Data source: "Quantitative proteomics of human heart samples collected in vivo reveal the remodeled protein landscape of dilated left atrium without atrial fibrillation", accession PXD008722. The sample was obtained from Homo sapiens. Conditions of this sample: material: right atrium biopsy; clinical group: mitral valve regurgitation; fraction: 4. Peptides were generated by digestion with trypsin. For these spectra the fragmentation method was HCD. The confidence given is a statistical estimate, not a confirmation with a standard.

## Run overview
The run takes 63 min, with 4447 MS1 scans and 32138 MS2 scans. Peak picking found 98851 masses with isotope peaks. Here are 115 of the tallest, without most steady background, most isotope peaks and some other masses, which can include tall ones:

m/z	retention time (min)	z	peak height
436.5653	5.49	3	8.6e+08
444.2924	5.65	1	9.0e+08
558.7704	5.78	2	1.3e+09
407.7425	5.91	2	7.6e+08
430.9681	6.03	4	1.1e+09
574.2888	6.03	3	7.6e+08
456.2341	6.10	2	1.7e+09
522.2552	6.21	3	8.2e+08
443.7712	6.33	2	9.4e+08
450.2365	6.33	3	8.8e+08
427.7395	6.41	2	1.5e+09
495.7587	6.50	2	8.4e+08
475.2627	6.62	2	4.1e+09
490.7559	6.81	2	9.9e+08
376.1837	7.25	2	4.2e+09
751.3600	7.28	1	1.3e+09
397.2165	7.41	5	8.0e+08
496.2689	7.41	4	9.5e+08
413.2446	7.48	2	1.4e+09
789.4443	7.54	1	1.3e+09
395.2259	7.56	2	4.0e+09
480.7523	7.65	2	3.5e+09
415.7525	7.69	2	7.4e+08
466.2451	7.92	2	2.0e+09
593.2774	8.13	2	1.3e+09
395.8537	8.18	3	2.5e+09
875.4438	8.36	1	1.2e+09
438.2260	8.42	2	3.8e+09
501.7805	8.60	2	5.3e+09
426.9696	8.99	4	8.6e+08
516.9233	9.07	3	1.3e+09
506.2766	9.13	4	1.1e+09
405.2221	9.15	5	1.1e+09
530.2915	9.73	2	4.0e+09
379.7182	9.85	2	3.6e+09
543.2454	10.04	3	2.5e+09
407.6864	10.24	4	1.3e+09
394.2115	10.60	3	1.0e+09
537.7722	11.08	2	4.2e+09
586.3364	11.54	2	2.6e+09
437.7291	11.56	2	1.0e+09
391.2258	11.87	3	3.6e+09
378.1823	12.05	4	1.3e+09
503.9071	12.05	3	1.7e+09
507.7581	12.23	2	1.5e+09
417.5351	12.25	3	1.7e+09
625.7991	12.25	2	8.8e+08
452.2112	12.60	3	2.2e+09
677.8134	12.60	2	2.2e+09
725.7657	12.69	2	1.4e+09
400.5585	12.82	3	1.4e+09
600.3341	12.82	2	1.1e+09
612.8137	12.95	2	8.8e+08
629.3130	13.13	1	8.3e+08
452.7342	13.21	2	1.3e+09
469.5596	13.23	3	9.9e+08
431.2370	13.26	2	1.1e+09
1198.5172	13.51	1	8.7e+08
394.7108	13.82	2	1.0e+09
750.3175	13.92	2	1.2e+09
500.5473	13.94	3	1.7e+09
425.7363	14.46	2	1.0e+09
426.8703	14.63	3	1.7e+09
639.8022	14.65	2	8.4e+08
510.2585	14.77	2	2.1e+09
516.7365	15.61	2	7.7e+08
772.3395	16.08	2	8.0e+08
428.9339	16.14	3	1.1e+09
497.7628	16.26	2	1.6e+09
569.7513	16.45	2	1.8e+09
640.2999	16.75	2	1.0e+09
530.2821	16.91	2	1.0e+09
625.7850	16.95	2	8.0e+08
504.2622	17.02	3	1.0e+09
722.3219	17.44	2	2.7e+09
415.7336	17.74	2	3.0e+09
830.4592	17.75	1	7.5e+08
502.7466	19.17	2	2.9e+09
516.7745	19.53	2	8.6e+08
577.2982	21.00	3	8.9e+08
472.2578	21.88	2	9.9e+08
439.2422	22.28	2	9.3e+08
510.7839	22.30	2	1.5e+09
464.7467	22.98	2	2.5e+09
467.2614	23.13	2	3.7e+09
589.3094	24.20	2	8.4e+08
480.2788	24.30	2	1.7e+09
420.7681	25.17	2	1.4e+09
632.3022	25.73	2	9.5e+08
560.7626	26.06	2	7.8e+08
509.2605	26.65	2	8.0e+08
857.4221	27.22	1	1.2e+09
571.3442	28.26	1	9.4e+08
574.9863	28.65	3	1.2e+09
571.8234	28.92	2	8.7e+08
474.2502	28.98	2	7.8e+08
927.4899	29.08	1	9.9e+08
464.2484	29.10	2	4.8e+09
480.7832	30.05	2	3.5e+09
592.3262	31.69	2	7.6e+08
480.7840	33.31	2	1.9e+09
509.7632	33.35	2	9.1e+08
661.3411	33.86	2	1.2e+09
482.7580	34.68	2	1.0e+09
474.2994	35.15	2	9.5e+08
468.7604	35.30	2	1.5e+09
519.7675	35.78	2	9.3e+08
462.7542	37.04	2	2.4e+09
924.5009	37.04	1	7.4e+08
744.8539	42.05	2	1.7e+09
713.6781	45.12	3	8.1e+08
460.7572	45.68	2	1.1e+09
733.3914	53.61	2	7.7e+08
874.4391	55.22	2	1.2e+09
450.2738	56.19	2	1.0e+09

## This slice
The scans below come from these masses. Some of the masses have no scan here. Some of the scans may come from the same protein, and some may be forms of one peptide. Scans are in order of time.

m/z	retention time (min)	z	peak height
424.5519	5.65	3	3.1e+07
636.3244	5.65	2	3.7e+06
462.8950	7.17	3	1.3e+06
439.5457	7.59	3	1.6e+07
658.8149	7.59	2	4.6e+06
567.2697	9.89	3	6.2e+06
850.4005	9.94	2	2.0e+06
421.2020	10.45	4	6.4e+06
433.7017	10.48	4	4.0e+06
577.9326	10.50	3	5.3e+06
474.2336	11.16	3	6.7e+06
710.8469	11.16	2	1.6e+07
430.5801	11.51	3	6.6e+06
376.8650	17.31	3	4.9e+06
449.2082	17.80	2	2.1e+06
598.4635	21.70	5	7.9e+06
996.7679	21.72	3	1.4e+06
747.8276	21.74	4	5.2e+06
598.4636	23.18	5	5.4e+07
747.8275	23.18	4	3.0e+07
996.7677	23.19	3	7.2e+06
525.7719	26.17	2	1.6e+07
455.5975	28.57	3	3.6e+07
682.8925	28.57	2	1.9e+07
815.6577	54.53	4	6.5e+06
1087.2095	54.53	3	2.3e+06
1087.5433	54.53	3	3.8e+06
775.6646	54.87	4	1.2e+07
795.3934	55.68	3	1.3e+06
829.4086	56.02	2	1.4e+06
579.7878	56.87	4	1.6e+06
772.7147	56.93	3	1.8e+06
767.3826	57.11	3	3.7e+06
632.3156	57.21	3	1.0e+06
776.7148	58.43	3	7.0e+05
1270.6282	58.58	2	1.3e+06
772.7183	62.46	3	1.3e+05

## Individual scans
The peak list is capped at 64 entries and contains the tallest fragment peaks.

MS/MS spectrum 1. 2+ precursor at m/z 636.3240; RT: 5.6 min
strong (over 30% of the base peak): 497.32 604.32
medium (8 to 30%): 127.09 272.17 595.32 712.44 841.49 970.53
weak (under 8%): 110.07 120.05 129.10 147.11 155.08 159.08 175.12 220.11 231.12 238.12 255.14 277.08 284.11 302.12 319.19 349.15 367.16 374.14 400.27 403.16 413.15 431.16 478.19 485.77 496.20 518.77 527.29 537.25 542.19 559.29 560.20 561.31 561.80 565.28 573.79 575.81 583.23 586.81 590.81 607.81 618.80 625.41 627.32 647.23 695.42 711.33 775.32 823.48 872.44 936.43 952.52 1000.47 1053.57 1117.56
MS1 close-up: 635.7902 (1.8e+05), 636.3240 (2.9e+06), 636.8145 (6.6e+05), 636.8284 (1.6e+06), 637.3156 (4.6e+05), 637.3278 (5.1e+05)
Labelled peaks: 127.09 a2, 155.08 b2, 175.12 y1, 238.12 b3-CH4SO, 255.14 y2-NH3, 272.17 y2, 277.08 int M[+15.9949]E, 284.11 b3-H2O, 302.12 b3, 367.16 b4-CH4SO, 374.14 int PM[+15.9949]E, 400.27 y3, 403.16 a4, 413.15 b4-H2O, 431.16 b4, 485.77 y8++, 496.20 b5-CH4SO, 497.32 y4, 527.29 y9-CH4SO++, 542.19 b5-H2O, 559.29 y9++, 560.20 b5, 575.81 y10-CH4SO++, 583.23 b6-CH4SO, 604.32 prec-CH4SO++, 607.81 y10++, 625.41 y5, 627.32 prec-H2O++, 647.23 b6, 695.42 y6-NH3, 711.33 b7-CH4SO, 712.44 y6, 775.32 b7, 823.48 y7-H2O, 841.49 y7, 952.52 y8-H2O, 970.53 y8, 1000.47 b9, 1053.57 y9-CH4SO, 1117.56 y9
Suggested sequence: GPM[+15.9949]EESKPKPR (very high)

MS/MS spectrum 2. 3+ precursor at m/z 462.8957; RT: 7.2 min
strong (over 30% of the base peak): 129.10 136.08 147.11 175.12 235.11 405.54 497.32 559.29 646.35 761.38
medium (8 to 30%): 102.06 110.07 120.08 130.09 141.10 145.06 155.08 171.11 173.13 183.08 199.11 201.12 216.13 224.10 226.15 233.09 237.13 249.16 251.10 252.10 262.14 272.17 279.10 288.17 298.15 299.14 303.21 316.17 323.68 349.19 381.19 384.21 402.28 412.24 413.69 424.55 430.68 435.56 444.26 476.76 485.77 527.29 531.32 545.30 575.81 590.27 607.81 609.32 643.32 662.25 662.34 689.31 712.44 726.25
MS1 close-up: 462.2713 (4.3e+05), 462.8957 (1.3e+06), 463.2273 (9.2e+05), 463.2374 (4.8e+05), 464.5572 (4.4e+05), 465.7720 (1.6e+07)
Relative to scan 1, this peptide measures about 115.03 Da heavier. The peaks in common include that scan's y1, y2, y4, y6, y8++, y9++ and y10++.
Labelled peaks: 102.06 E immonium, 145.06 a2, 175.12 y1, 249.16 y4++, 252.10 b3-H2O, 272.17 y2, 405.54 y10+++, 412.24 y7-H2O++, 424.55 y11+++, 476.76 y8-H2O++, 485.77 y8++, 497.32 y4, 527.29 y9-CH4SO++, 559.29 y9++, 575.81 y10-CH4SO++, 607.81 y10++, 712.44 y6
Suggested sequence: DGPM[+15.9949]EESKPKPR (very high)

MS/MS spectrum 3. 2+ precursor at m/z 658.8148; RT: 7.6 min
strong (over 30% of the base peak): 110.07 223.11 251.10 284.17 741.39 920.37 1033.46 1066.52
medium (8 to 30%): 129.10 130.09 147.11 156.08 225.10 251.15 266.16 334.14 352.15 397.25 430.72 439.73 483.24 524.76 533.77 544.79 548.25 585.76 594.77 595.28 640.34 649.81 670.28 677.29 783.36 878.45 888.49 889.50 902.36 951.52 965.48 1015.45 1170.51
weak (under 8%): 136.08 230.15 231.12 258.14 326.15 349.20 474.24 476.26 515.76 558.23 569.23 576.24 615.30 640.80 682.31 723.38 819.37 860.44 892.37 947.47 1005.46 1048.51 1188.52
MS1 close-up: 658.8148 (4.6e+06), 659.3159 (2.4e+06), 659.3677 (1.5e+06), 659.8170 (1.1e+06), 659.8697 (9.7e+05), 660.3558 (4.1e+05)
Labelled peaks: 110.07 H immonium, 129.10 y1-H2O, 130.09 y1-NH3, 136.08 Y immonium, 147.11 y1, 223.11 a2, 225.10 int SH, 251.10 b2, 251.15 int IH, 266.16 y2-H2O, 284.17 y2, 326.15 int TSH, 334.14 b3-H2O, 352.15 b3, 397.25 y3, 430.72 y7-H2O++, 439.73 y7++, 474.24 y8-H2O++, 483.24 y8++, 524.76 y9-H2O++, 533.77 y9++, 548.25 a5, 558.23 b5-H2O, 576.24 b5, 585.76 b10++, 615.30 y10++, 640.34 y5, 649.81 prec-H2O++, 677.29 b6, 723.38 y6-H2O, 741.39 y6, 860.44 y7-H2O, 878.45 y7, 902.36 b8-H2O, 920.37 b8, 947.47 y8-H2O, 965.48 y8, 1005.46 a9, 1015.45 b9-H2O, 1033.46 b9, 1048.51 y9-H2O, 1066.52 y9, 1170.51 b10
Suggested sequence: SYTSHTNEIHK (very high)

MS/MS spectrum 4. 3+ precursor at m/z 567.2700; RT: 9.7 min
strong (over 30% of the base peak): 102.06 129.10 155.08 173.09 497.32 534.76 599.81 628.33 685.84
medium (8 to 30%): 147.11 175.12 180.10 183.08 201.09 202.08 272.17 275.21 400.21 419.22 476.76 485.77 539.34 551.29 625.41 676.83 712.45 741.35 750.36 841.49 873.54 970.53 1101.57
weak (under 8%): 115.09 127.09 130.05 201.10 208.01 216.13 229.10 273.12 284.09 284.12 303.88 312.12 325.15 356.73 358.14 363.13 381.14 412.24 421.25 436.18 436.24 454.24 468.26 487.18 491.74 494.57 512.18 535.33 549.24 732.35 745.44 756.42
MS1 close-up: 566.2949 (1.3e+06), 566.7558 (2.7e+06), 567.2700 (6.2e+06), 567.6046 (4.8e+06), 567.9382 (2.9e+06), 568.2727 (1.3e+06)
Relative to scan 2, this peptide measures about 313.12 Da heavier. The peaks in common include scan 2's y1, y2, y4, y6 and y8++.
Labelled peaks: 102.06 a1, 127.09 int GP-CO, 155.08 int GP, 173.09 a2, 175.12 y1, 183.08 b2-H2O, 201.09 b2, 201.10 int PM-CO, 216.13 int SK, 229.10 int PM, 272.17 y2, 312.12 b3-H2O, 356.73 y6++, 358.14 int PME, 412.24 y7-H2O++, 421.25 y7++, 476.76 y8-H2O++, 485.77 y8++, 487.18 int PMEE, 497.32 y4, 551.29 y9++, 599.81 y10++, 625.41 y5, 628.33 y11++, 676.83 y12-H2O++, 685.84 y12++, 712.45 y6, 741.35 y13-H2O++, 750.36 y13++, 841.49 y7, 970.53 y8, 1101.57 y9
Suggested sequence: EAEDGPMEESKPKPR (very high)

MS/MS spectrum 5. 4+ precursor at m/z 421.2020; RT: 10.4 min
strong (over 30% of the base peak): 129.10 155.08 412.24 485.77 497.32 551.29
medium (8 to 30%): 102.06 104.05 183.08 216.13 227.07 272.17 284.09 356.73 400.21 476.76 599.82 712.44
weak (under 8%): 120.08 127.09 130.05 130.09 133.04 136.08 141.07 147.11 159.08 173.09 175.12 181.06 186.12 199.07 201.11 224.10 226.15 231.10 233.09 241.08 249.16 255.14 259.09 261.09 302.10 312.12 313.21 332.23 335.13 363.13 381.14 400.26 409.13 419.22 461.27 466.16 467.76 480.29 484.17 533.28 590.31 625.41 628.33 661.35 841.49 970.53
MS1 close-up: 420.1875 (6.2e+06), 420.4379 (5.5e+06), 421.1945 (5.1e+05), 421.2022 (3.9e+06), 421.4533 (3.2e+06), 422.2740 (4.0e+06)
Compared with scan 4, the neutral mass is about 18.01 Da lighter. The peaks in common include scan 4's y6, y6++, y7, y8, y8++, y9++, y10++ and y11++.
Labelled peaks: 102.06 a1, 104.05 M immonium, 127.09 int GP-CO, 155.08 int GP, 173.09 a2, 175.12 y1, 183.08 b2-H2O, 199.07 int ED[-18.0106]-CO, 216.13 int SK, 226.15 int KP, 227.07 int ED[-18.0106], 231.10 int EE-CO, 233.09 int ME-CO, 241.08 int EE-H2O, 249.16 y4++, 255.14 y2-NH3, 259.09 int EE, 261.09 int ME, 272.17 y2, 284.09 int ED[-18.0106]G, 312.12 b3-H2O, 313.21 y5++, 356.73 y6++, 381.14 int ED[-18.0106]GP, 400.21 y10+++, 400.26 y3, 409.13 b4-H2O, 412.24 y7-H2O++, 419.22 y11+++, 466.16 b5-H2O, 476.76 y8-H2O++, 480.29 y4-NH3, 484.17 b5, 485.77 y8++, 497.32 y4, 551.29 y9++, 599.82 y10++, 625.41 y5, 628.33 y11++, 712.44 y6, 841.49 y7, 970.53 y8
Suggested sequence: EAED[-18.0106]GPMEESKPKPR (moderate); or EAE[-18.0106]DGPMEESKPKPR (very low); or E[-18.0106]AEDGPMEESKPKPR (very low)

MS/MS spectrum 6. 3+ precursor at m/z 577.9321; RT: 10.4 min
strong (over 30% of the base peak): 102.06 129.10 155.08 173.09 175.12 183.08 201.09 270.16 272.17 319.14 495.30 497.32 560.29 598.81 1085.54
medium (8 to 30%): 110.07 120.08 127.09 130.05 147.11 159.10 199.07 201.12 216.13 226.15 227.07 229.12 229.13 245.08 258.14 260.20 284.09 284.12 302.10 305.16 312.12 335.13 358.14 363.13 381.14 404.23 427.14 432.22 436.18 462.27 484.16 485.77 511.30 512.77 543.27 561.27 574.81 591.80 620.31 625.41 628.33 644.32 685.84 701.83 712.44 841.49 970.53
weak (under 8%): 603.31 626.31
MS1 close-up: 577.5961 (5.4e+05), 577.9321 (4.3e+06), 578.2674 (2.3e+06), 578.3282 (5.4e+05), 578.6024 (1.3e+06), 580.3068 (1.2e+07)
Relative to scan 4, the neutral mass is about 31.99 Da heavier. Recurring here: scan 4's y1, y2, y4, y5, y6, y7, y8 and y8++. Moved by the same mass, divided by the ion's charge: that scan's y11++ to 644.32, y12++ to 701.83.
Labelled peaks: 102.06 a1, 173.09 a2, 175.12 y1, 183.08 b2-H2O, 201.09 b2, 272.17 y2, 284.09 int EDG-H2O, 302.10 int EDG, 312.12 b3-H2O, 427.14 b4-H2O, 484.16 b5-H2O, 485.77 y8++, 497.32 y4, 625.41 y5, 644.32 y11++, 701.83 y12++, 712.44 y6, 841.49 y7, 970.53 y8
Suggested sequence: EAEDGPM[+31.9898]EESKPKPR (high)

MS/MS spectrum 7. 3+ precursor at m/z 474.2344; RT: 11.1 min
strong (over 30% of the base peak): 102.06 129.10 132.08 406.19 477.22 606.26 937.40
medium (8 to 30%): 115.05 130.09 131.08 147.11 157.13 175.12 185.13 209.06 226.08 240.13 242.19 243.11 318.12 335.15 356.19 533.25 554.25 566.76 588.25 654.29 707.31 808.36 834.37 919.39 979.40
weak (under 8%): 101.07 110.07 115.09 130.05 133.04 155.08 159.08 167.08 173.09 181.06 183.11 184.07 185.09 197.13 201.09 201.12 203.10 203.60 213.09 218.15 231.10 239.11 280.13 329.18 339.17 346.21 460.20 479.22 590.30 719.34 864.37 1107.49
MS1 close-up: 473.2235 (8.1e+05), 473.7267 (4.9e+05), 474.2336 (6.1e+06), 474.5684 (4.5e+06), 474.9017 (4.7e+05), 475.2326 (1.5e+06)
Labelled peaks: 101.07 Q immonium, 102.06 E immonium, 133.04 C(cam) immonium, 173.09 int EA-CO, 175.12 y1, 185.09 int TT-H2O, 201.09 int EA, 203.10 int TT, 203.60 y3++, 213.09 int ET-H2O, 226.08 b2-NH3, 231.10 int ET, 239.11 y4++, 242.19 int LK, 243.11 b2, 318.12 y2-NH3, 335.15 y2, 339.17 b3-NH3, 356.19 b3, 406.19 y3, 460.20 y4-NH3, 477.22 y4, 533.25 y9++, 588.25 y5-H2O, 606.26 y5, 707.31 y6, 808.36 y7, 919.39 y8-H2O, 937.40 y8
Suggested sequence: NQLKETTEAAC[+57.0215]R (very high)

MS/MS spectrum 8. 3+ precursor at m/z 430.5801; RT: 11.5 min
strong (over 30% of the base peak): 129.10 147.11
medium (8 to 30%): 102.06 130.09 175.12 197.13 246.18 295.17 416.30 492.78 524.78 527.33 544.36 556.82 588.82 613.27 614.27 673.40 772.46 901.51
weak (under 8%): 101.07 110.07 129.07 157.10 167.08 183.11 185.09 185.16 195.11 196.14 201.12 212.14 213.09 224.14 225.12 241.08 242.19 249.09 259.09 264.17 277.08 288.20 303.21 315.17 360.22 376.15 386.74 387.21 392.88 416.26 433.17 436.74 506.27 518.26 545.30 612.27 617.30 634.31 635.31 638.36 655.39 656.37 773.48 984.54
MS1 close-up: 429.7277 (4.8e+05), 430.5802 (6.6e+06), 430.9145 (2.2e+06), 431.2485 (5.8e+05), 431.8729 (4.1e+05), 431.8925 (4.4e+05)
Labelled peaks: 101.07 Q immonium, 102.06 E immonium, 129.10 y1-H2O, 130.09 y1-NH3, 147.11 y1, 195.11 b3++, 242.19 b2, 264.17 y4-NH3++, 303.21 y2, 376.15 int M[+15.9949]EV, 386.74 y6++, 392.88 y9+++, 416.30 y3, 492.78 y8-CH4SO++, 518.26 b4, 524.78 y8++, 527.33 y4-NH3, 544.36 y4, 556.82 y9-CH4SO++, 588.82 y9++, 655.39 y5-H2O, 656.37 y5-NH3, 673.40 y5, 772.46 y6, 901.51 y7, 984.54 y8-CH4SO
Suggested sequence: LKM[+15.9949]EVEQLRK (very high)

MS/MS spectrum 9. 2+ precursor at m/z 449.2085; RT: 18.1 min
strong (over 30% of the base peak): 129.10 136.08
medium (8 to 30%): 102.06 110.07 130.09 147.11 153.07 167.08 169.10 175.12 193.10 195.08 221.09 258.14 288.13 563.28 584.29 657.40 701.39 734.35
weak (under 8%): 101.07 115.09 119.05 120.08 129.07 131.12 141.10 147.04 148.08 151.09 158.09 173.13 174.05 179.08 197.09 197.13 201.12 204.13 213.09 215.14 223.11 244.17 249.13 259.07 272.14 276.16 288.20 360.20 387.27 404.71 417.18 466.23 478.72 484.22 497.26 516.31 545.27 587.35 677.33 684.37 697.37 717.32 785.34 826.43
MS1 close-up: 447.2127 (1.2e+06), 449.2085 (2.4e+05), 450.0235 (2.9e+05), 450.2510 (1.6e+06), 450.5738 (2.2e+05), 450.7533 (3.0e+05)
Labelled peaks: 102.06 E immonium, 129.10 y1-H2O, 130.09 y1-NH3, 136.08 Y immonium, 147.11 y1, 193.10 a2, 221.09 b2, 258.14 y2-H2O, 276.16 y2, 288.13 int PW[+3.9949], 417.18 int PW[+3.9949]E, 466.23 y3, 545.27 y4-H2O, 563.28 y4, 677.33 y5, 717.32 y6-NH3, 734.35 y6
Suggested sequence: YGNPW[+3.9949]EK (high)

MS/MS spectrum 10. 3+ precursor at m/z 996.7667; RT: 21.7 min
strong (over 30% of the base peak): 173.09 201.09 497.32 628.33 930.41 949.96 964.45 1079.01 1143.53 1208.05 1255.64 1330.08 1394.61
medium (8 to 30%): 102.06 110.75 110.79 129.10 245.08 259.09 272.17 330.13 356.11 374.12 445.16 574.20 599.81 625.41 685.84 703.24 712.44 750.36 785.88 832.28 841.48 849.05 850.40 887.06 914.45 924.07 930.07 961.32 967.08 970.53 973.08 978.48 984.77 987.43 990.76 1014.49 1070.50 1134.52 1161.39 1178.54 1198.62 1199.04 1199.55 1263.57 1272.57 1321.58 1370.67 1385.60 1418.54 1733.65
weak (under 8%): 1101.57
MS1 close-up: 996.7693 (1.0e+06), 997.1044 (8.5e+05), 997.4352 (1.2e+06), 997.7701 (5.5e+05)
Compared with scan 4, this peptide measures about 1288.49 Da heavier. Recurring here: scan 4's y6, y7, y8, y9, y10++, y11++, y12++ and y13++.
Labelled peaks: 102.06 E immonium, 173.09 a2, 201.09 b2, 245.08 int ED, 259.09 int EE, 272.17 y2, 330.13 b3, 356.11 int EED-H2O, 374.12 int EED, 445.16 b4, 497.32 y4, 574.20 b5, 599.81 y10++, 625.41 y5, 628.33 y11++, 685.84 y12++, 703.24 b6, 712.44 y6, 750.36 y13++, 785.88 y14++, 832.28 b7, 841.48 y7, 850.40 y15++, 887.06 y23+++, 914.45 y16++, 930.07 y24+++, 930.41 y24+++ 13C, 949.96 y17++, 961.32 b8, 970.53 y8, 973.08 y25+++, 990.76 prec-H2O+++, 1014.49 y18++, 1070.50 y19-NH3++, 1079.01 y19++, 1101.57 y9, 1134.52 y20-H2O++, 1143.53 y20++, 1161.39 b10, 1198.62 y10, 1199.04 y21-H2O++, 1208.05 y21++, 1255.64 y11, 1263.57 y22-H2O++, 1272.57 y22++, 1321.58 y23-NH3++, 1330.08 y23++, 1370.67 y12, 1385.60 y24-H2O++, 1394.61 y24++, 1418.54 b12, 1733.65 b15
Suggested sequence: AEEDEEEEEAKEAEDGPMEESKPKPR (very high)

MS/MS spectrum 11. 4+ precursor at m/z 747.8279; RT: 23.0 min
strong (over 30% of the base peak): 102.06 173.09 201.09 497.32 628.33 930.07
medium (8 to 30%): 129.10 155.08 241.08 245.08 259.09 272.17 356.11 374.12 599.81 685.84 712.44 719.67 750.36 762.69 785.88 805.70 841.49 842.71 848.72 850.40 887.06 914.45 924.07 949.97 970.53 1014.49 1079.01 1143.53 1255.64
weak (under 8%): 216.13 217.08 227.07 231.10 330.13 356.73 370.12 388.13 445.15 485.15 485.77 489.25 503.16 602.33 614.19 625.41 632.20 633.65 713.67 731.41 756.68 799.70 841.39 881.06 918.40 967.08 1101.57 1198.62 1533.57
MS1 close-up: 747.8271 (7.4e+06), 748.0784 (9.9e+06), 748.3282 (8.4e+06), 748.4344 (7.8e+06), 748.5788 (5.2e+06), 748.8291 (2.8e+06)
Same neutral mass as scan 10, in a different charge state. The peaks in common include that scan's y15++, y16++, y17++, y18++, y19++, y20++, y23+++ and y24+++.
Labelled peaks: 102.06 E immonium, 155.08 int GP, 173.09 a2, 201.09 b2, 216.13 int SK, 217.08 int ES, 227.07 int ED-H2O, 231.10 int EE-CO, 241.08 int EE-H2O, 245.08 int ED, 259.09 int EE, 272.17 y2, 330.13 b3, 356.11 int EED-H2O, 356.73 y6++, 370.12 int EEE-H2O, 374.12 int EED, 388.13 int EEE, 445.15 b4, 485.77 y8++, 497.32 y4, 503.16 int EEDE, 599.81 y10++, 625.41 y5, 628.33 y11++, 633.65 y17+++, 685.84 y12++, 712.44 y6, 719.67 y19+++, 750.36 y13++, 762.69 y20+++, 785.88 y14++, 805.70 y21+++, 841.39 y15-H2O++, 841.49 y7, 848.72 y22+++, 850.40 y15++, 887.06 y23+++, 914.45 y16++, 930.07 y24+++, 949.97 y17++, 970.53 y8, 1014.49 y18++, 1079.01 y19++, 1101.57 y9, 1143.53 y20++, 1198.62 y10, 1255.64 y11
Suggested sequence: AEEDEEEEEAKEAEDGPMEESKPKPR (very high)

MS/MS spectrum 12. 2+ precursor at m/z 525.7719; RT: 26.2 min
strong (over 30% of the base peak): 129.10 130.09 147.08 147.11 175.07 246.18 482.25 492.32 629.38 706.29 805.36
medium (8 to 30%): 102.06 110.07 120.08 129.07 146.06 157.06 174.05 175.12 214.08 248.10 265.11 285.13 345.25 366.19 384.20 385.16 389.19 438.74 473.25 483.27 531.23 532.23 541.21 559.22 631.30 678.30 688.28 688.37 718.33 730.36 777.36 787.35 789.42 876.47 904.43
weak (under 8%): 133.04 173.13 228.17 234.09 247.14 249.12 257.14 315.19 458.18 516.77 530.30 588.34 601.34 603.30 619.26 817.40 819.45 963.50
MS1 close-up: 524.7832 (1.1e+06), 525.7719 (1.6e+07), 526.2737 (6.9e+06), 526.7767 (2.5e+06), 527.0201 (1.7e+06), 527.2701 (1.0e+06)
Labelled peaks: 110.07 H immonium, 120.08 F immonium, 129.10 y1-H2O, 130.09 y1-NH3, 147.08 a2, 147.11 y1, 157.06 b2-H2O, 175.07 b2, 214.08 b3-H2O, 228.17 y2-H2O, 246.18 y2, 247.14 int FV, 248.10 int GW[+3.9949], 257.14 int HF-CO, 285.13 int HF, 315.19 y5++, 345.25 y3, 384.20 int HFV, 385.16 int GW[+3.9949]H, 438.74 y7++, 473.25 y8-H2O++, 482.25 y8++, 483.27 int HFVV, 492.32 y4, 516.77 prec-H2O++, 531.23 a5, 532.23 int GW[+3.9949]HF, 541.21 b5-H2O, 559.22 b5, 629.38 y5, 678.30 a6, 688.28 b6-H2O, 706.29 b6, 777.36 a7, 787.35 b7-H2O, 805.36 b7, 819.45 y6, 876.47 y7, 904.43 b8, 963.50 y8
Suggested sequence: SSGW[+3.9949]HFVVK (high)

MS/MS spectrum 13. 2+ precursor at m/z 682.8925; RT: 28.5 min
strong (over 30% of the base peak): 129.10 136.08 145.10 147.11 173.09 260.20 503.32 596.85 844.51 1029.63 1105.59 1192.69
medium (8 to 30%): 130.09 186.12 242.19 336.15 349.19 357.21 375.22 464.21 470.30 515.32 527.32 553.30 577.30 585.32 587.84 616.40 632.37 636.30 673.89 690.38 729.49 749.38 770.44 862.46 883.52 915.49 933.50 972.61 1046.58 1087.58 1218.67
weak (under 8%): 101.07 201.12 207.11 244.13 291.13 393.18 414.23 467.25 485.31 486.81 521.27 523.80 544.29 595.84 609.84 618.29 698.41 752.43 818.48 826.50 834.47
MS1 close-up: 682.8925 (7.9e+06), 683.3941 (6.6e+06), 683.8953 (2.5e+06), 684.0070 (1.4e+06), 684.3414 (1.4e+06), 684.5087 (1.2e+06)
Labelled peaks: 129.10 y1-H2O, 130.09 y1-NH3, 136.08 Y immonium, 145.10 a2, 147.11 y1, 173.09 b2, 186.12 int GK, 242.19 y2-H2O, 244.13 int KD, 260.20 y2, 336.15 b3, 349.19 int YGK, 357.21 y3-H2O, 375.22 y3, 393.18 b4, 414.23 int GKDL, 464.21 int YGKD, 470.30 int KDLI, 485.31 y4-H2O, 486.81 y8++, 503.32 y4, 515.32 y9++, 521.27 b5, 544.29 b10-H2O++, 553.30 b10++, 587.84 y10-H2O++, 596.85 y10++, 609.84 b11++, 616.40 y5, 618.29 b6-H2O, 632.37 y11++, 636.30 b6, 673.89 prec-H2O++, 729.49 y6, 749.38 b7, 826.50 y7-H2O, 834.47 a8, 844.51 y7, 862.46 b8, 972.61 y8, 1029.63 y9, 1087.58 b10-H2O, 1105.59 b10, 1192.69 y10, 1218.67 b11
Suggested sequence: TAYGKDLIKDLK (very high)

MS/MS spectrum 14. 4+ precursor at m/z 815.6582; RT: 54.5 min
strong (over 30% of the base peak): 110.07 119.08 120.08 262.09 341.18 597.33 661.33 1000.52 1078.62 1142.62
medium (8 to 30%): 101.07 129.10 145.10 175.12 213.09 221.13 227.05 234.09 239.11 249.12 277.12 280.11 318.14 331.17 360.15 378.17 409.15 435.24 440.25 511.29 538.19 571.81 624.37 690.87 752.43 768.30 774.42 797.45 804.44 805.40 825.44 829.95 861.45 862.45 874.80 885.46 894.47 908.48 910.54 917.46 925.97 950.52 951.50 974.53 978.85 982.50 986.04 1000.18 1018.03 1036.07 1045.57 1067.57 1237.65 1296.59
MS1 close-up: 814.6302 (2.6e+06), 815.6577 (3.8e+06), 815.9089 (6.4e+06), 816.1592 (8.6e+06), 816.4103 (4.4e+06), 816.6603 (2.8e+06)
Labelled peaks: 101.07 Q immonium, 110.07 H immonium, 120.08 F immonium, 175.12 y1, 213.09 int PD, 221.13 int TF-CO, 234.09 a2, 239.11 int TH, 249.12 int TF, 262.09 b2, 277.12 int FE, 331.17 y5++, 341.18 int PDK, 360.15 int FPD, 378.17 int FET, 409.15 b3, 435.24 y3, 440.25 int PDKV, 511.29 int PDKVA, 538.19 b4, 571.81 y10++, 597.33 y5-CH4SO, 624.37 int PDKVAI, 661.33 y5, 690.87 y12++, 768.30 b6-H2O, 774.42 y6, 797.45 y7-CH4SO, 805.40 y14++, 825.44 y22+++, 861.45 y7, 910.54 y8-CH4SO, 917.46 y16-NH3++, 925.97 y16++, 974.53 y8, 986.04 y18-CH4SO++, 1000.18 y26+++, 1000.52 y26+++ 13C, 1018.03 y18++, 1045.57 y9, 1067.57 y19++, 1078.62 y10-CH4SO, 1142.62 y10, 1237.65 y22++, 1296.59 b11
Suggested sequence: TC[+57.0215]FETFPDKVAIQLNDTHPALSIPELM[+15.9949]R (very high)

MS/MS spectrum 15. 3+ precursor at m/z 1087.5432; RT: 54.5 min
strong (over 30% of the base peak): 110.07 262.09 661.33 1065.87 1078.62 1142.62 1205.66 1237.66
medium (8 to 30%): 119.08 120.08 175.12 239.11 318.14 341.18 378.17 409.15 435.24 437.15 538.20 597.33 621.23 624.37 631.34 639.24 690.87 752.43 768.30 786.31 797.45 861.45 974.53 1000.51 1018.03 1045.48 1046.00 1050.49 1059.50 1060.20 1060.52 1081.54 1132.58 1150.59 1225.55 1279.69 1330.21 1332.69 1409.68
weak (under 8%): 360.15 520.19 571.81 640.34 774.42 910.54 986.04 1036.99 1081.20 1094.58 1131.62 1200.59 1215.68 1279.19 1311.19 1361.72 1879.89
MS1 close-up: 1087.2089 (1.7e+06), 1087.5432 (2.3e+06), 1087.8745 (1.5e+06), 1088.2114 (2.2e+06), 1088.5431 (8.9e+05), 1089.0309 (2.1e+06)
Labelled peaks: 110.07 H immonium, 120.08 F immonium, 175.12 y1, 239.11 int TH, 262.09 b2, 341.18 int PDK, 360.15 int FPD, 378.17 int FET, 409.15 b3, 435.24 y3, 437.15 int C[+57.0215]FE, 520.19 b4-H2O, 538.20 b4, 571.81 y10++, 597.33 y5-CH4SO, 621.23 b5-H2O, 624.37 int PDKVAI, 631.34 y11-H2O++, 639.24 b5, 640.34 y11++, 661.33 y5, 690.87 y12++, 768.30 b6-H2O, 774.42 y6, 786.31 b6, 797.45 y7-CH4SO, 861.45 y7, 910.54 y8-CH4SO, 974.53 y8, 986.04 y18-CH4SO++, 1018.03 y18++, 1050.49 b18-H2O++, 1059.50 b18++, 1065.87 prec-CH4SO+++, 1078.62 y10-CH4SO, 1081.20 prec-H2O+++, 1081.54 prec-NH3+++, 1131.62 y20++, 1142.62 y10, 1205.66 y22-CH4SO++, 1215.68 y11-CH4SO, 1225.55 b10, 1237.66 y22++, 1279.19 y23-CH4SO++, 1279.69 y11, 1311.19 y23++, 1361.72 y24++, 1409.68 b12, 1879.89 b16
Suggested sequence: TC[+57.0215]FETFPDKVAIQLNDTHPALSIPELM[+15.9949]R as its M+1 isotope (very high)

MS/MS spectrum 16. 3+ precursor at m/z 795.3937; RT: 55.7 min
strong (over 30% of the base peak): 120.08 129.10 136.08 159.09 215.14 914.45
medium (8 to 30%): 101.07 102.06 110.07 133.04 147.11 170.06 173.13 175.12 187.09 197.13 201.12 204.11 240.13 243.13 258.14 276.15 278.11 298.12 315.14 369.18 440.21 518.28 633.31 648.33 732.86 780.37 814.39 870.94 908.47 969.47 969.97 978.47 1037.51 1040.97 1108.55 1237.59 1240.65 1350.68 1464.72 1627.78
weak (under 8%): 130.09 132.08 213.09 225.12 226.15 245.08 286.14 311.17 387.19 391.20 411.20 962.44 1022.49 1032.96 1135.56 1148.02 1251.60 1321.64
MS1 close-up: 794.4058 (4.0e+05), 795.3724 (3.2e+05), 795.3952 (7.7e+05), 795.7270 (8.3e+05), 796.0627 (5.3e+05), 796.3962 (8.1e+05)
Labelled peaks: 101.07 Q immonium, 102.06 a1, 120.08 F immonium, 129.10 y1-H2O, 130.09 y1-NH3, 136.08 Y immonium, 147.11 y1, 159.09 W immonium, 173.13 int SI-CO, 201.12 int SI, 215.14 a2, 225.12 b2-H2O, 243.13 b2, 258.14 y2-H2O, 276.15 y2, 278.11 int YN, 315.14 int WQ, 387.19 y3-H2O, 391.20 int IYN, 411.20 b3-H2O, 518.28 y4, 633.31 y5, 732.86 y12++, 780.37 y6, 814.39 y13++, 870.94 y14++, 908.47 y7, 914.45 y15++, 969.47 y16-H2O++, 969.97 y16-NH3++, 978.47 y16++, 1037.51 y8, 1108.55 y9, 1237.59 y10, 1350.68 y11, 1464.72 y12, 1627.78 y13
Suggested sequence: ELWQSIYNLEAEKFDLQ[+0.9840]EK (very high)

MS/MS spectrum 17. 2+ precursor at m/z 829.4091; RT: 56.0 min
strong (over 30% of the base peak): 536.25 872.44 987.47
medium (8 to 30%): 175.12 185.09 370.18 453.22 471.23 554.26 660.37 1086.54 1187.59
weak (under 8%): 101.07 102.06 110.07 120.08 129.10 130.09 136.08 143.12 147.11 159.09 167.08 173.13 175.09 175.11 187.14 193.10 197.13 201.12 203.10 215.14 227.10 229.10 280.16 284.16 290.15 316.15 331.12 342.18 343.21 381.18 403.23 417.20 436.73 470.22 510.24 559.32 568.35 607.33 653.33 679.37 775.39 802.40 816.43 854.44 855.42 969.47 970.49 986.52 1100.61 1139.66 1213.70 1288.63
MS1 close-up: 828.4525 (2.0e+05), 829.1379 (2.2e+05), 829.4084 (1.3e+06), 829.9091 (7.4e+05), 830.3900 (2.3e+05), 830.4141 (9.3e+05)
Labelled peaks: 173.13 int TV-CO, 175.11 int TT-CO, 175.12 y1, 185.09 int TT-H2O, 187.14 int LT-CO, 197.13 int LT-H2O, 201.12 int TV, 203.10 int TT, 215.14 int LT, 229.10 a2, 290.15 y2, 316.15 int TVD, 342.18 a3, 370.18 b3, 403.23 y3, 417.20 int TTVD, 436.73 y8++, 453.22 b4-H2O, 470.22 int PDTGV, 471.23 b4, 554.26 b5-H2O, 559.32 y5, 653.33 b6-H2O, 660.37 y6, 775.39 y7, 854.44 y8-H2O, 855.42 y8-NH3, 872.44 y8, 969.47 y9-H2O, 987.47 y9, 1086.54 y10, 1187.59 y11, 1288.63 y12
Suggested sequence: C[+39.9949]ILTTVDPDTGVIDR (moderate)

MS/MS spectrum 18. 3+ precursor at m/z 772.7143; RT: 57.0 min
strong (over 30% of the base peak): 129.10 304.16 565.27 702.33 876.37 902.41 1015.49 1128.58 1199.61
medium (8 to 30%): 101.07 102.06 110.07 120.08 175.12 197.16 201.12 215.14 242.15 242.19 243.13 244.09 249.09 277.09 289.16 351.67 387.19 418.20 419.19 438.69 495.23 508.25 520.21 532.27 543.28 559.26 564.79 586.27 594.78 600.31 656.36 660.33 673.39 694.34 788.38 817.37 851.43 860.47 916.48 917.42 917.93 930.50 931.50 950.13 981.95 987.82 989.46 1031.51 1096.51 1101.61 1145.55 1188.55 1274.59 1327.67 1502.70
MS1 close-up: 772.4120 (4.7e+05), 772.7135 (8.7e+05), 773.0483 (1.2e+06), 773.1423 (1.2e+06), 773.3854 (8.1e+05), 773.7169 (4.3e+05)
Labelled peaks: 101.07 Q immonium, 102.06 E immonium, 110.07 H immonium, 120.08 F immonium, 175.12 y1, 215.14 int EL-CO, 242.15 int LQ, 243.13 int EL, 244.09 int NE, 249.09 a2, 277.09 b2, 289.16 y2, 351.67 y5++, 387.19 y6++, 418.20 y3, 438.69 b7++, 495.23 b8++, 508.25 y8++, 520.21 b4, 559.26 b9++, 564.79 y9++, 565.27 y4, 586.27 b10-NH3++, 594.78 b10++, 600.31 y10++, 702.33 y5, 876.37 b7, 902.41 y7, 989.46 b8, 1015.49 y8, 1128.58 y9, 1188.55 b10, 1199.61 y10, 1327.67 y11
Suggested sequence: M[+15.9949]EKDLNELQALIEAHFENR (very high)

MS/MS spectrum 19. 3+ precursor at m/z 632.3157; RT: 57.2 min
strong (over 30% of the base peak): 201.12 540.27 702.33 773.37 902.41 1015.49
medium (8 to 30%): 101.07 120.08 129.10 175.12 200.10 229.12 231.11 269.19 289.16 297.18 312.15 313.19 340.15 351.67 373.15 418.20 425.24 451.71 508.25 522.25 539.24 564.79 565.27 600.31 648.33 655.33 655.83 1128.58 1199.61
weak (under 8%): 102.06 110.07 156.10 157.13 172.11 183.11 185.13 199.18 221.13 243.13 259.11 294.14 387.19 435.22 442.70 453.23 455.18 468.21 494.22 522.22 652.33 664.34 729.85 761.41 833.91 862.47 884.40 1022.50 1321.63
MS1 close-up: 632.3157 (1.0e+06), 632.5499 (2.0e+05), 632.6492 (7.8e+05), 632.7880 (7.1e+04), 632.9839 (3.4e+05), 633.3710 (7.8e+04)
Against scan 18, this peptide measures about 421.20 Da lighter. The peaks in common include that scan's y6++, y7, y8, y8++, y9, y9++, y10 and y10++. Shifted by that mass: that scan's b7 to 455.18 (b4 here).
Labelled peaks: 101.07 Q immonium, 102.06 E immonium, 110.07 H immonium, 120.08 F immonium, 157.13 int AL-CO, 172.11 int QA-CO, 175.12 y1, 185.13 int AL, 200.10 int QA, 201.12 a2, 229.12 b2, 243.13 int EL, 289.16 y2, 313.19 int LQA, 340.15 int LN[-17.0265]E, 351.67 y5++, 387.19 y6++, 418.20 y3, 442.70 y7-H2O++, 451.71 y7++, 453.23 int LN[-17.0265]EL, 455.18 b4, 468.21 int N[-17.0265]ELQ, 508.25 y8++, 564.79 y9++, 565.27 y4, 600.31 y10++, 655.33 y11-H2O++, 655.83 y11-NH3++, 664.34 y11++, 702.33 y5, 773.37 y6, 833.91 y14++, 884.40 y7-H2O, 902.41 y7, 1015.49 y8, 1128.58 y9, 1199.61 y10
Suggested sequence: DLN[-17.0265]ELQALIEAHFENR (low); or DLNELQ[-17.0265]ALIEAHFENR (very low)

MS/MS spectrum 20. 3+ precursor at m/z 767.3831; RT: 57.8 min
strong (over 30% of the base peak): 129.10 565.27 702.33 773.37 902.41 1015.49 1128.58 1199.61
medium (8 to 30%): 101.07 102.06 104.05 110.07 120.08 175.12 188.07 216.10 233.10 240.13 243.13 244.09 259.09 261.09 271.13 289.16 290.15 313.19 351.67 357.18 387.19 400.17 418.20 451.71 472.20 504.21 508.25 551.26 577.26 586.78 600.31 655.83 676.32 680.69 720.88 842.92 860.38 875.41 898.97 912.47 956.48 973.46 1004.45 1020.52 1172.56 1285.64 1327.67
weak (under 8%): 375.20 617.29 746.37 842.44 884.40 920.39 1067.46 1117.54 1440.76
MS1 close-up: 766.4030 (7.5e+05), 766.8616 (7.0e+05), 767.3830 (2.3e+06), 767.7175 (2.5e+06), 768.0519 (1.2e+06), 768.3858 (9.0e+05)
Compared with scan 18, the neutral mass is about 15.99 Da lighter. Recurring here: that scan's y6++, y7, y8, y8++, y9, y10, y10++ and y11. Shifted by that mass, divided by the ion's charge: scan 18's b2 to 261.09, b4 to 504.21, b7 to 860.38, b8 to 973.46, b9++ to 551.26.
Labelled peaks: 101.07 Q immonium, 102.06 E immonium, 104.05 M immonium, 110.07 H immonium, 120.08 F immonium, 175.12 y1, 216.10 int NE-CO, 233.10 a2, 243.13 int EL, 244.09 int NE, 261.09 b2, 289.16 y2, 313.19 int LQA, 351.67 y5++, 357.18 int LNE, 387.19 y6++, 418.20 y3, 451.71 y7++, 472.20 int DLNE, 504.21 b4, 508.25 y8++, 551.26 b9++, 565.27 y4, 586.78 b10++, 600.31 y10++, 617.29 b5, 655.83 y11-NH3++, 680.69 y17+++, 702.33 y5, 720.88 y12++, 773.37 y6, 860.38 b7, 884.40 y7-H2O, 898.97 y15++, 902.41 y7, 956.48 y16++, 973.46 b8, 1015.49 y8, 1020.52 y17++, 1128.58 y9, 1172.56 b10, 1199.61 y10, 1285.64 b11, 1327.67 y11, 1440.76 y12
Suggested sequence: MEKDLNELQALIEAHFENR (very high)

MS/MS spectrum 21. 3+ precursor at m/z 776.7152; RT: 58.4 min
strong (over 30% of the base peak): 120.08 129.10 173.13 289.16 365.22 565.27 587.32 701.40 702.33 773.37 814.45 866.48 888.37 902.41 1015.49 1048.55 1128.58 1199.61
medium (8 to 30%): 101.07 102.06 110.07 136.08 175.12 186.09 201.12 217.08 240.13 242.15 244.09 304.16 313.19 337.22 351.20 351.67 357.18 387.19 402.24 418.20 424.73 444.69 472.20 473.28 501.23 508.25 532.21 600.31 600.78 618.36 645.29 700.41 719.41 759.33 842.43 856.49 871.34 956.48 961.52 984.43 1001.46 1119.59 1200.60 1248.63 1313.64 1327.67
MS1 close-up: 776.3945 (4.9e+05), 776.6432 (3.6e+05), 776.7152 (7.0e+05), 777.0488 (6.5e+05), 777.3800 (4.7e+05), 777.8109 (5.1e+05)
Relative to scan 20, this peptide measures about 28.00 Da heavier. The peaks in common include scan 20's y7, y8, y8++, y9, y10, y10++, y11 and y16++. Moved by the same mass, divided by the ion's charge: scan 20's b4 to 532.21, b5 to 645.29, b7 to 888.37, b8 to 1001.46, b10++ to 600.78.
Labelled peaks: 101.07 Q immonium, 102.06 E immonium, 110.07 H immonium, 120.08 F immonium, 175.12 y1, 242.15 int LQ, 244.09 int NE, 289.16 y2, 313.19 int LQA, 351.67 y5++, 357.18 int LNE, 387.19 y6++, 418.20 y3, 444.69 b7++, 472.20 int DLNE, 501.23 b8++, 508.25 y8++, 532.21 b4, 565.27 y4, 600.31 y10++, 600.78 b10++, 645.29 b5, 702.33 y5, 759.33 b6, 773.37 y6, 842.43 y14++, 871.34 b7-NH3, 888.37 b7, 902.41 y7, 956.48 y16++, 984.43 b8-NH3, 1001.46 b8, 1015.49 y8, 1128.58 y9, 1199.61 y10, 1313.64 b11, 1327.67 y11
Suggested sequence: [+27.9949]-MEKDLNELQALIEAHFENR (high)

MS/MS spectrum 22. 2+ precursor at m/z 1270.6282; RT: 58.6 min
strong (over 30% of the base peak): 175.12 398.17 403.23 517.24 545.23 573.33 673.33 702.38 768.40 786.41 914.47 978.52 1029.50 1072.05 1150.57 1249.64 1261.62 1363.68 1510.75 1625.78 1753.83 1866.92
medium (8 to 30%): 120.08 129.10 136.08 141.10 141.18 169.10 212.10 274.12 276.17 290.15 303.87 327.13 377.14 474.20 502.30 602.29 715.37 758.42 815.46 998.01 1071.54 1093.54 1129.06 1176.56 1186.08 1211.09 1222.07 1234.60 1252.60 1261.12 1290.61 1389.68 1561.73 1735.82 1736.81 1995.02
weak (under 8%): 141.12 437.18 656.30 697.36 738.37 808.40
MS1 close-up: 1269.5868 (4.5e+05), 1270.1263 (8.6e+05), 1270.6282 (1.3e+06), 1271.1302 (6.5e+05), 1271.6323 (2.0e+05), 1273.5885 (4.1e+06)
Labelled peaks: 120.08 F immonium, 136.08 Y immonium, 141.10 a2, 169.10 b2, 175.12 y1, 212.10 int PN, 276.17 int FK, 290.15 y2, 327.13 int PND, 377.14 int NDF, 398.17 b4, 403.23 y3, 474.20 int PNDF, 502.30 y4, 517.24 a5, 545.23 b5, 573.33 y5, 602.29 int PNDFK, 656.30 b6-NH3, 673.33 b6, 702.38 y6, 715.37 int PNDFKL, 758.42 a7, 768.40 b7-H2O, 786.41 b7, 815.46 y7, 914.47 b8, 978.52 y8, 998.01 y17++, 1029.50 b9, 1071.54 y18++, 1072.05 y18++ 13C, 1093.54 y9, 1129.06 y19++, 1150.57 y10, 1176.56 b10, 1186.08 y20++, 1234.60 y21++, 1249.64 y11, 1261.12 prec-H2O++, 1261.62 prec-NH3++, 1290.61 b11, 1363.68 y12, 1389.68 b12, 1510.75 y13, 1561.73 b14, 1625.78 y14, 1735.82 y15-H2O, 1736.81 y15-NH3, 1753.83 y15, 1866.92 y16, 1995.02 y17
Suggested sequence: APNDFKLQDFNVGDYIEAVLDR as its M+1 isotope (very high)

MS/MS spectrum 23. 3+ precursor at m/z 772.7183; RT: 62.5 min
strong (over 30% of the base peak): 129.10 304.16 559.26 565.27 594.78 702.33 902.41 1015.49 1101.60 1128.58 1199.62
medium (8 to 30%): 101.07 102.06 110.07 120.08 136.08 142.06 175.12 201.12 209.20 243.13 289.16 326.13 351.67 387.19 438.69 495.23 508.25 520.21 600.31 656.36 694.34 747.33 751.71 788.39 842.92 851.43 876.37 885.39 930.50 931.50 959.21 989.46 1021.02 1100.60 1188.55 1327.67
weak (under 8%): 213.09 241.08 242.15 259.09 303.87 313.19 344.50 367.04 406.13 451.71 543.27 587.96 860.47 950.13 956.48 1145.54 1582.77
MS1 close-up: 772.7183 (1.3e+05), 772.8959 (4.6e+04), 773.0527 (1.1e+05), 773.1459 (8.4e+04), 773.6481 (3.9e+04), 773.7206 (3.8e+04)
Same precursor as scan 18, but 5 min later. Shared peaks include scan 18's y6++, y7, y8, y8++, y9, y10, y10++ and y11.
Labelled peaks: 101.07 Q immonium, 102.06 E immonium, 110.07 H immonium, 120.08 F immonium, 175.12 y1, 213.09 b2-CH4SO, 242.15 int LQ, 243.13 int EL, 289.16 y2, 313.19 int LQA, 351.67 y5++, 387.19 y6++, 438.69 b7++, 451.71 y7++, 495.23 b8++, 508.25 y8++, 520.21 b4, 559.26 b9++, 565.27 y4, 594.78 b10++, 600.31 y10++, 702.33 y5, 747.33 b6, 876.37 b7, 885.39 y7-NH3, 902.41 y7, 956.48 y16++, 989.46 b8, 1015.49 y8, 1128.58 y9, 1188.55 b10, 1199.62 y10, 1327.67 y11
Suggested sequence: M[+15.9949]EKDLNELQALIEAHFENR (high)

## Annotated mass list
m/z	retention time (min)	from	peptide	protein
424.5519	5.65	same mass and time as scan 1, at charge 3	GPM[+15.9949]EESKPKPR	TNNT2
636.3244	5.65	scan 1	GPM[+15.9949]EESKPKPR	TNNT2
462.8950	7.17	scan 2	DGPM[+15.9949]EESKPKPR	TNNT2
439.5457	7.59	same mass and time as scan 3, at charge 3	SYTSHTNEIHK	C7
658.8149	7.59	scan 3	SYTSHTNEIHK	C7
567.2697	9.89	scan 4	EAEDGPMEESKPKPR	TNNT2
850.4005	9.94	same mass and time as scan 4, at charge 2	EAEDGPMEESKPKPR	TNNT2
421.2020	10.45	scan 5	EAED[-18.0106]GPMEESKPKPR (site uncertain)	TNNT2
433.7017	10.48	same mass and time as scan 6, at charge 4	EAEDGPM[+31.9898]EESKPKPR	TNNT2
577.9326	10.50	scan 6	EAEDGPM[+31.9898]EESKPKPR	TNNT2
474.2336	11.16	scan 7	NQLKETTEAAC[+57.0215]R	GSTK1
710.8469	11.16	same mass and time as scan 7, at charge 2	NQLKETTEAAC[+57.0215]R	GSTK1
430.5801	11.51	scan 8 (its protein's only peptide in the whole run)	LKM[+15.9949]EVEQLRK	GNG11 (rests on one peptide)
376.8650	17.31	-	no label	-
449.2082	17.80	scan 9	YGNPW[+3.9949]EK	PYGB (or a close relative)
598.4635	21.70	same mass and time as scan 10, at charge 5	AEEDEEEEEAKEAEDGPMEESKPKPR	TNNT2
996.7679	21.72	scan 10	AEEDEEEEEAKEAEDGPMEESKPKPR	TNNT2
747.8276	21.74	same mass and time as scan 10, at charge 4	AEEDEEEEEAKEAEDGPMEESKPKPR	TNNT2
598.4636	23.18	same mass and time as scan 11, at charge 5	AEEDEEEEEAKEAEDGPMEESKPKPR	TNNT2
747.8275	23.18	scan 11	AEEDEEEEEAKEAEDGPMEESKPKPR	TNNT2
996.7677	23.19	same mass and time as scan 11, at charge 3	AEEDEEEEEAKEAEDGPMEESKPKPR	TNNT2
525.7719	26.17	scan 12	SSGW[+3.9949]HFVVK	C7
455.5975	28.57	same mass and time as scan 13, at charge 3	TAYGKDLIKDLK	ANXA11
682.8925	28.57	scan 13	TAYGKDLIKDLK	ANXA11
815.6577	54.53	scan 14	TC[+57.0215]FETFPDKVAIQLNDTHPALSIPELM[+15.9949]R	PYGB
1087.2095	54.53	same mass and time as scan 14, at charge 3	TC[+57.0215]FETFPDKVAIQLNDTHPALSIPELM[+15.9949]R	PYGB
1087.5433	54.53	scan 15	TC[+57.0215]FETFPDKVAIQLNDTHPALSIPELM[+15.9949]R as its M+1 isotope	PYGB
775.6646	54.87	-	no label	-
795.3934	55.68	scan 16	ELWQSIYNLEAEKFDLQ[+0.9840]EK	TNNT2
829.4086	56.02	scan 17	C[+39.9949]ILTTVDPDTGVIDR (uncertain)	MTARC2, if the peptide is right
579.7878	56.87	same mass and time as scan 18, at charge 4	M[+15.9949]EKDLNELQALIEAHFENR	TNNT2
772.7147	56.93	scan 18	M[+15.9949]EKDLNELQALIEAHFENR	TNNT2
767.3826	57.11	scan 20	MEKDLNELQALIEAHFENR	TNNT2
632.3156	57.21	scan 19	DLN[-17.0265]ELQALIEAHFENR (uncertain)	TNNT2, if the peptide is right
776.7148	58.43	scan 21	[+27.9949]-MEKDLNELQALIEAHFENR	TNNT2
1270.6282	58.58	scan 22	APNDFKLQDFNVGDYIEAVLDR as its M+1 isotope	PYGB
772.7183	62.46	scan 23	M[+15.9949]EKDLNELQALIEAHFENR	TNNT2

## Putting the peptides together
- Scans 1, 2, 4, 5, 6, 10, 11, 16, 18, 20, 21 and 23: 6 peptides of Troponin T, cardiac muscle (TNNT2, P45379). These scans cover residues 53-78, 105-123 and 245-263 of its 298 residues. Scan 19 may belong here too.
- Scans 3 and 12: 2 peptides of Complement component C7 (C7, P10643). These scans cover residues 234-244 and 339-347 of its 843 residues.
- Scans 9, 14, 15 and 22: 3 peptides of Glycogen phosphorylase, brain form (PYGB, P11216). These scans cover residues 186-192, 249-270 and 325-352 of its 843 residues. 1 of the peptides could also come from a close relative.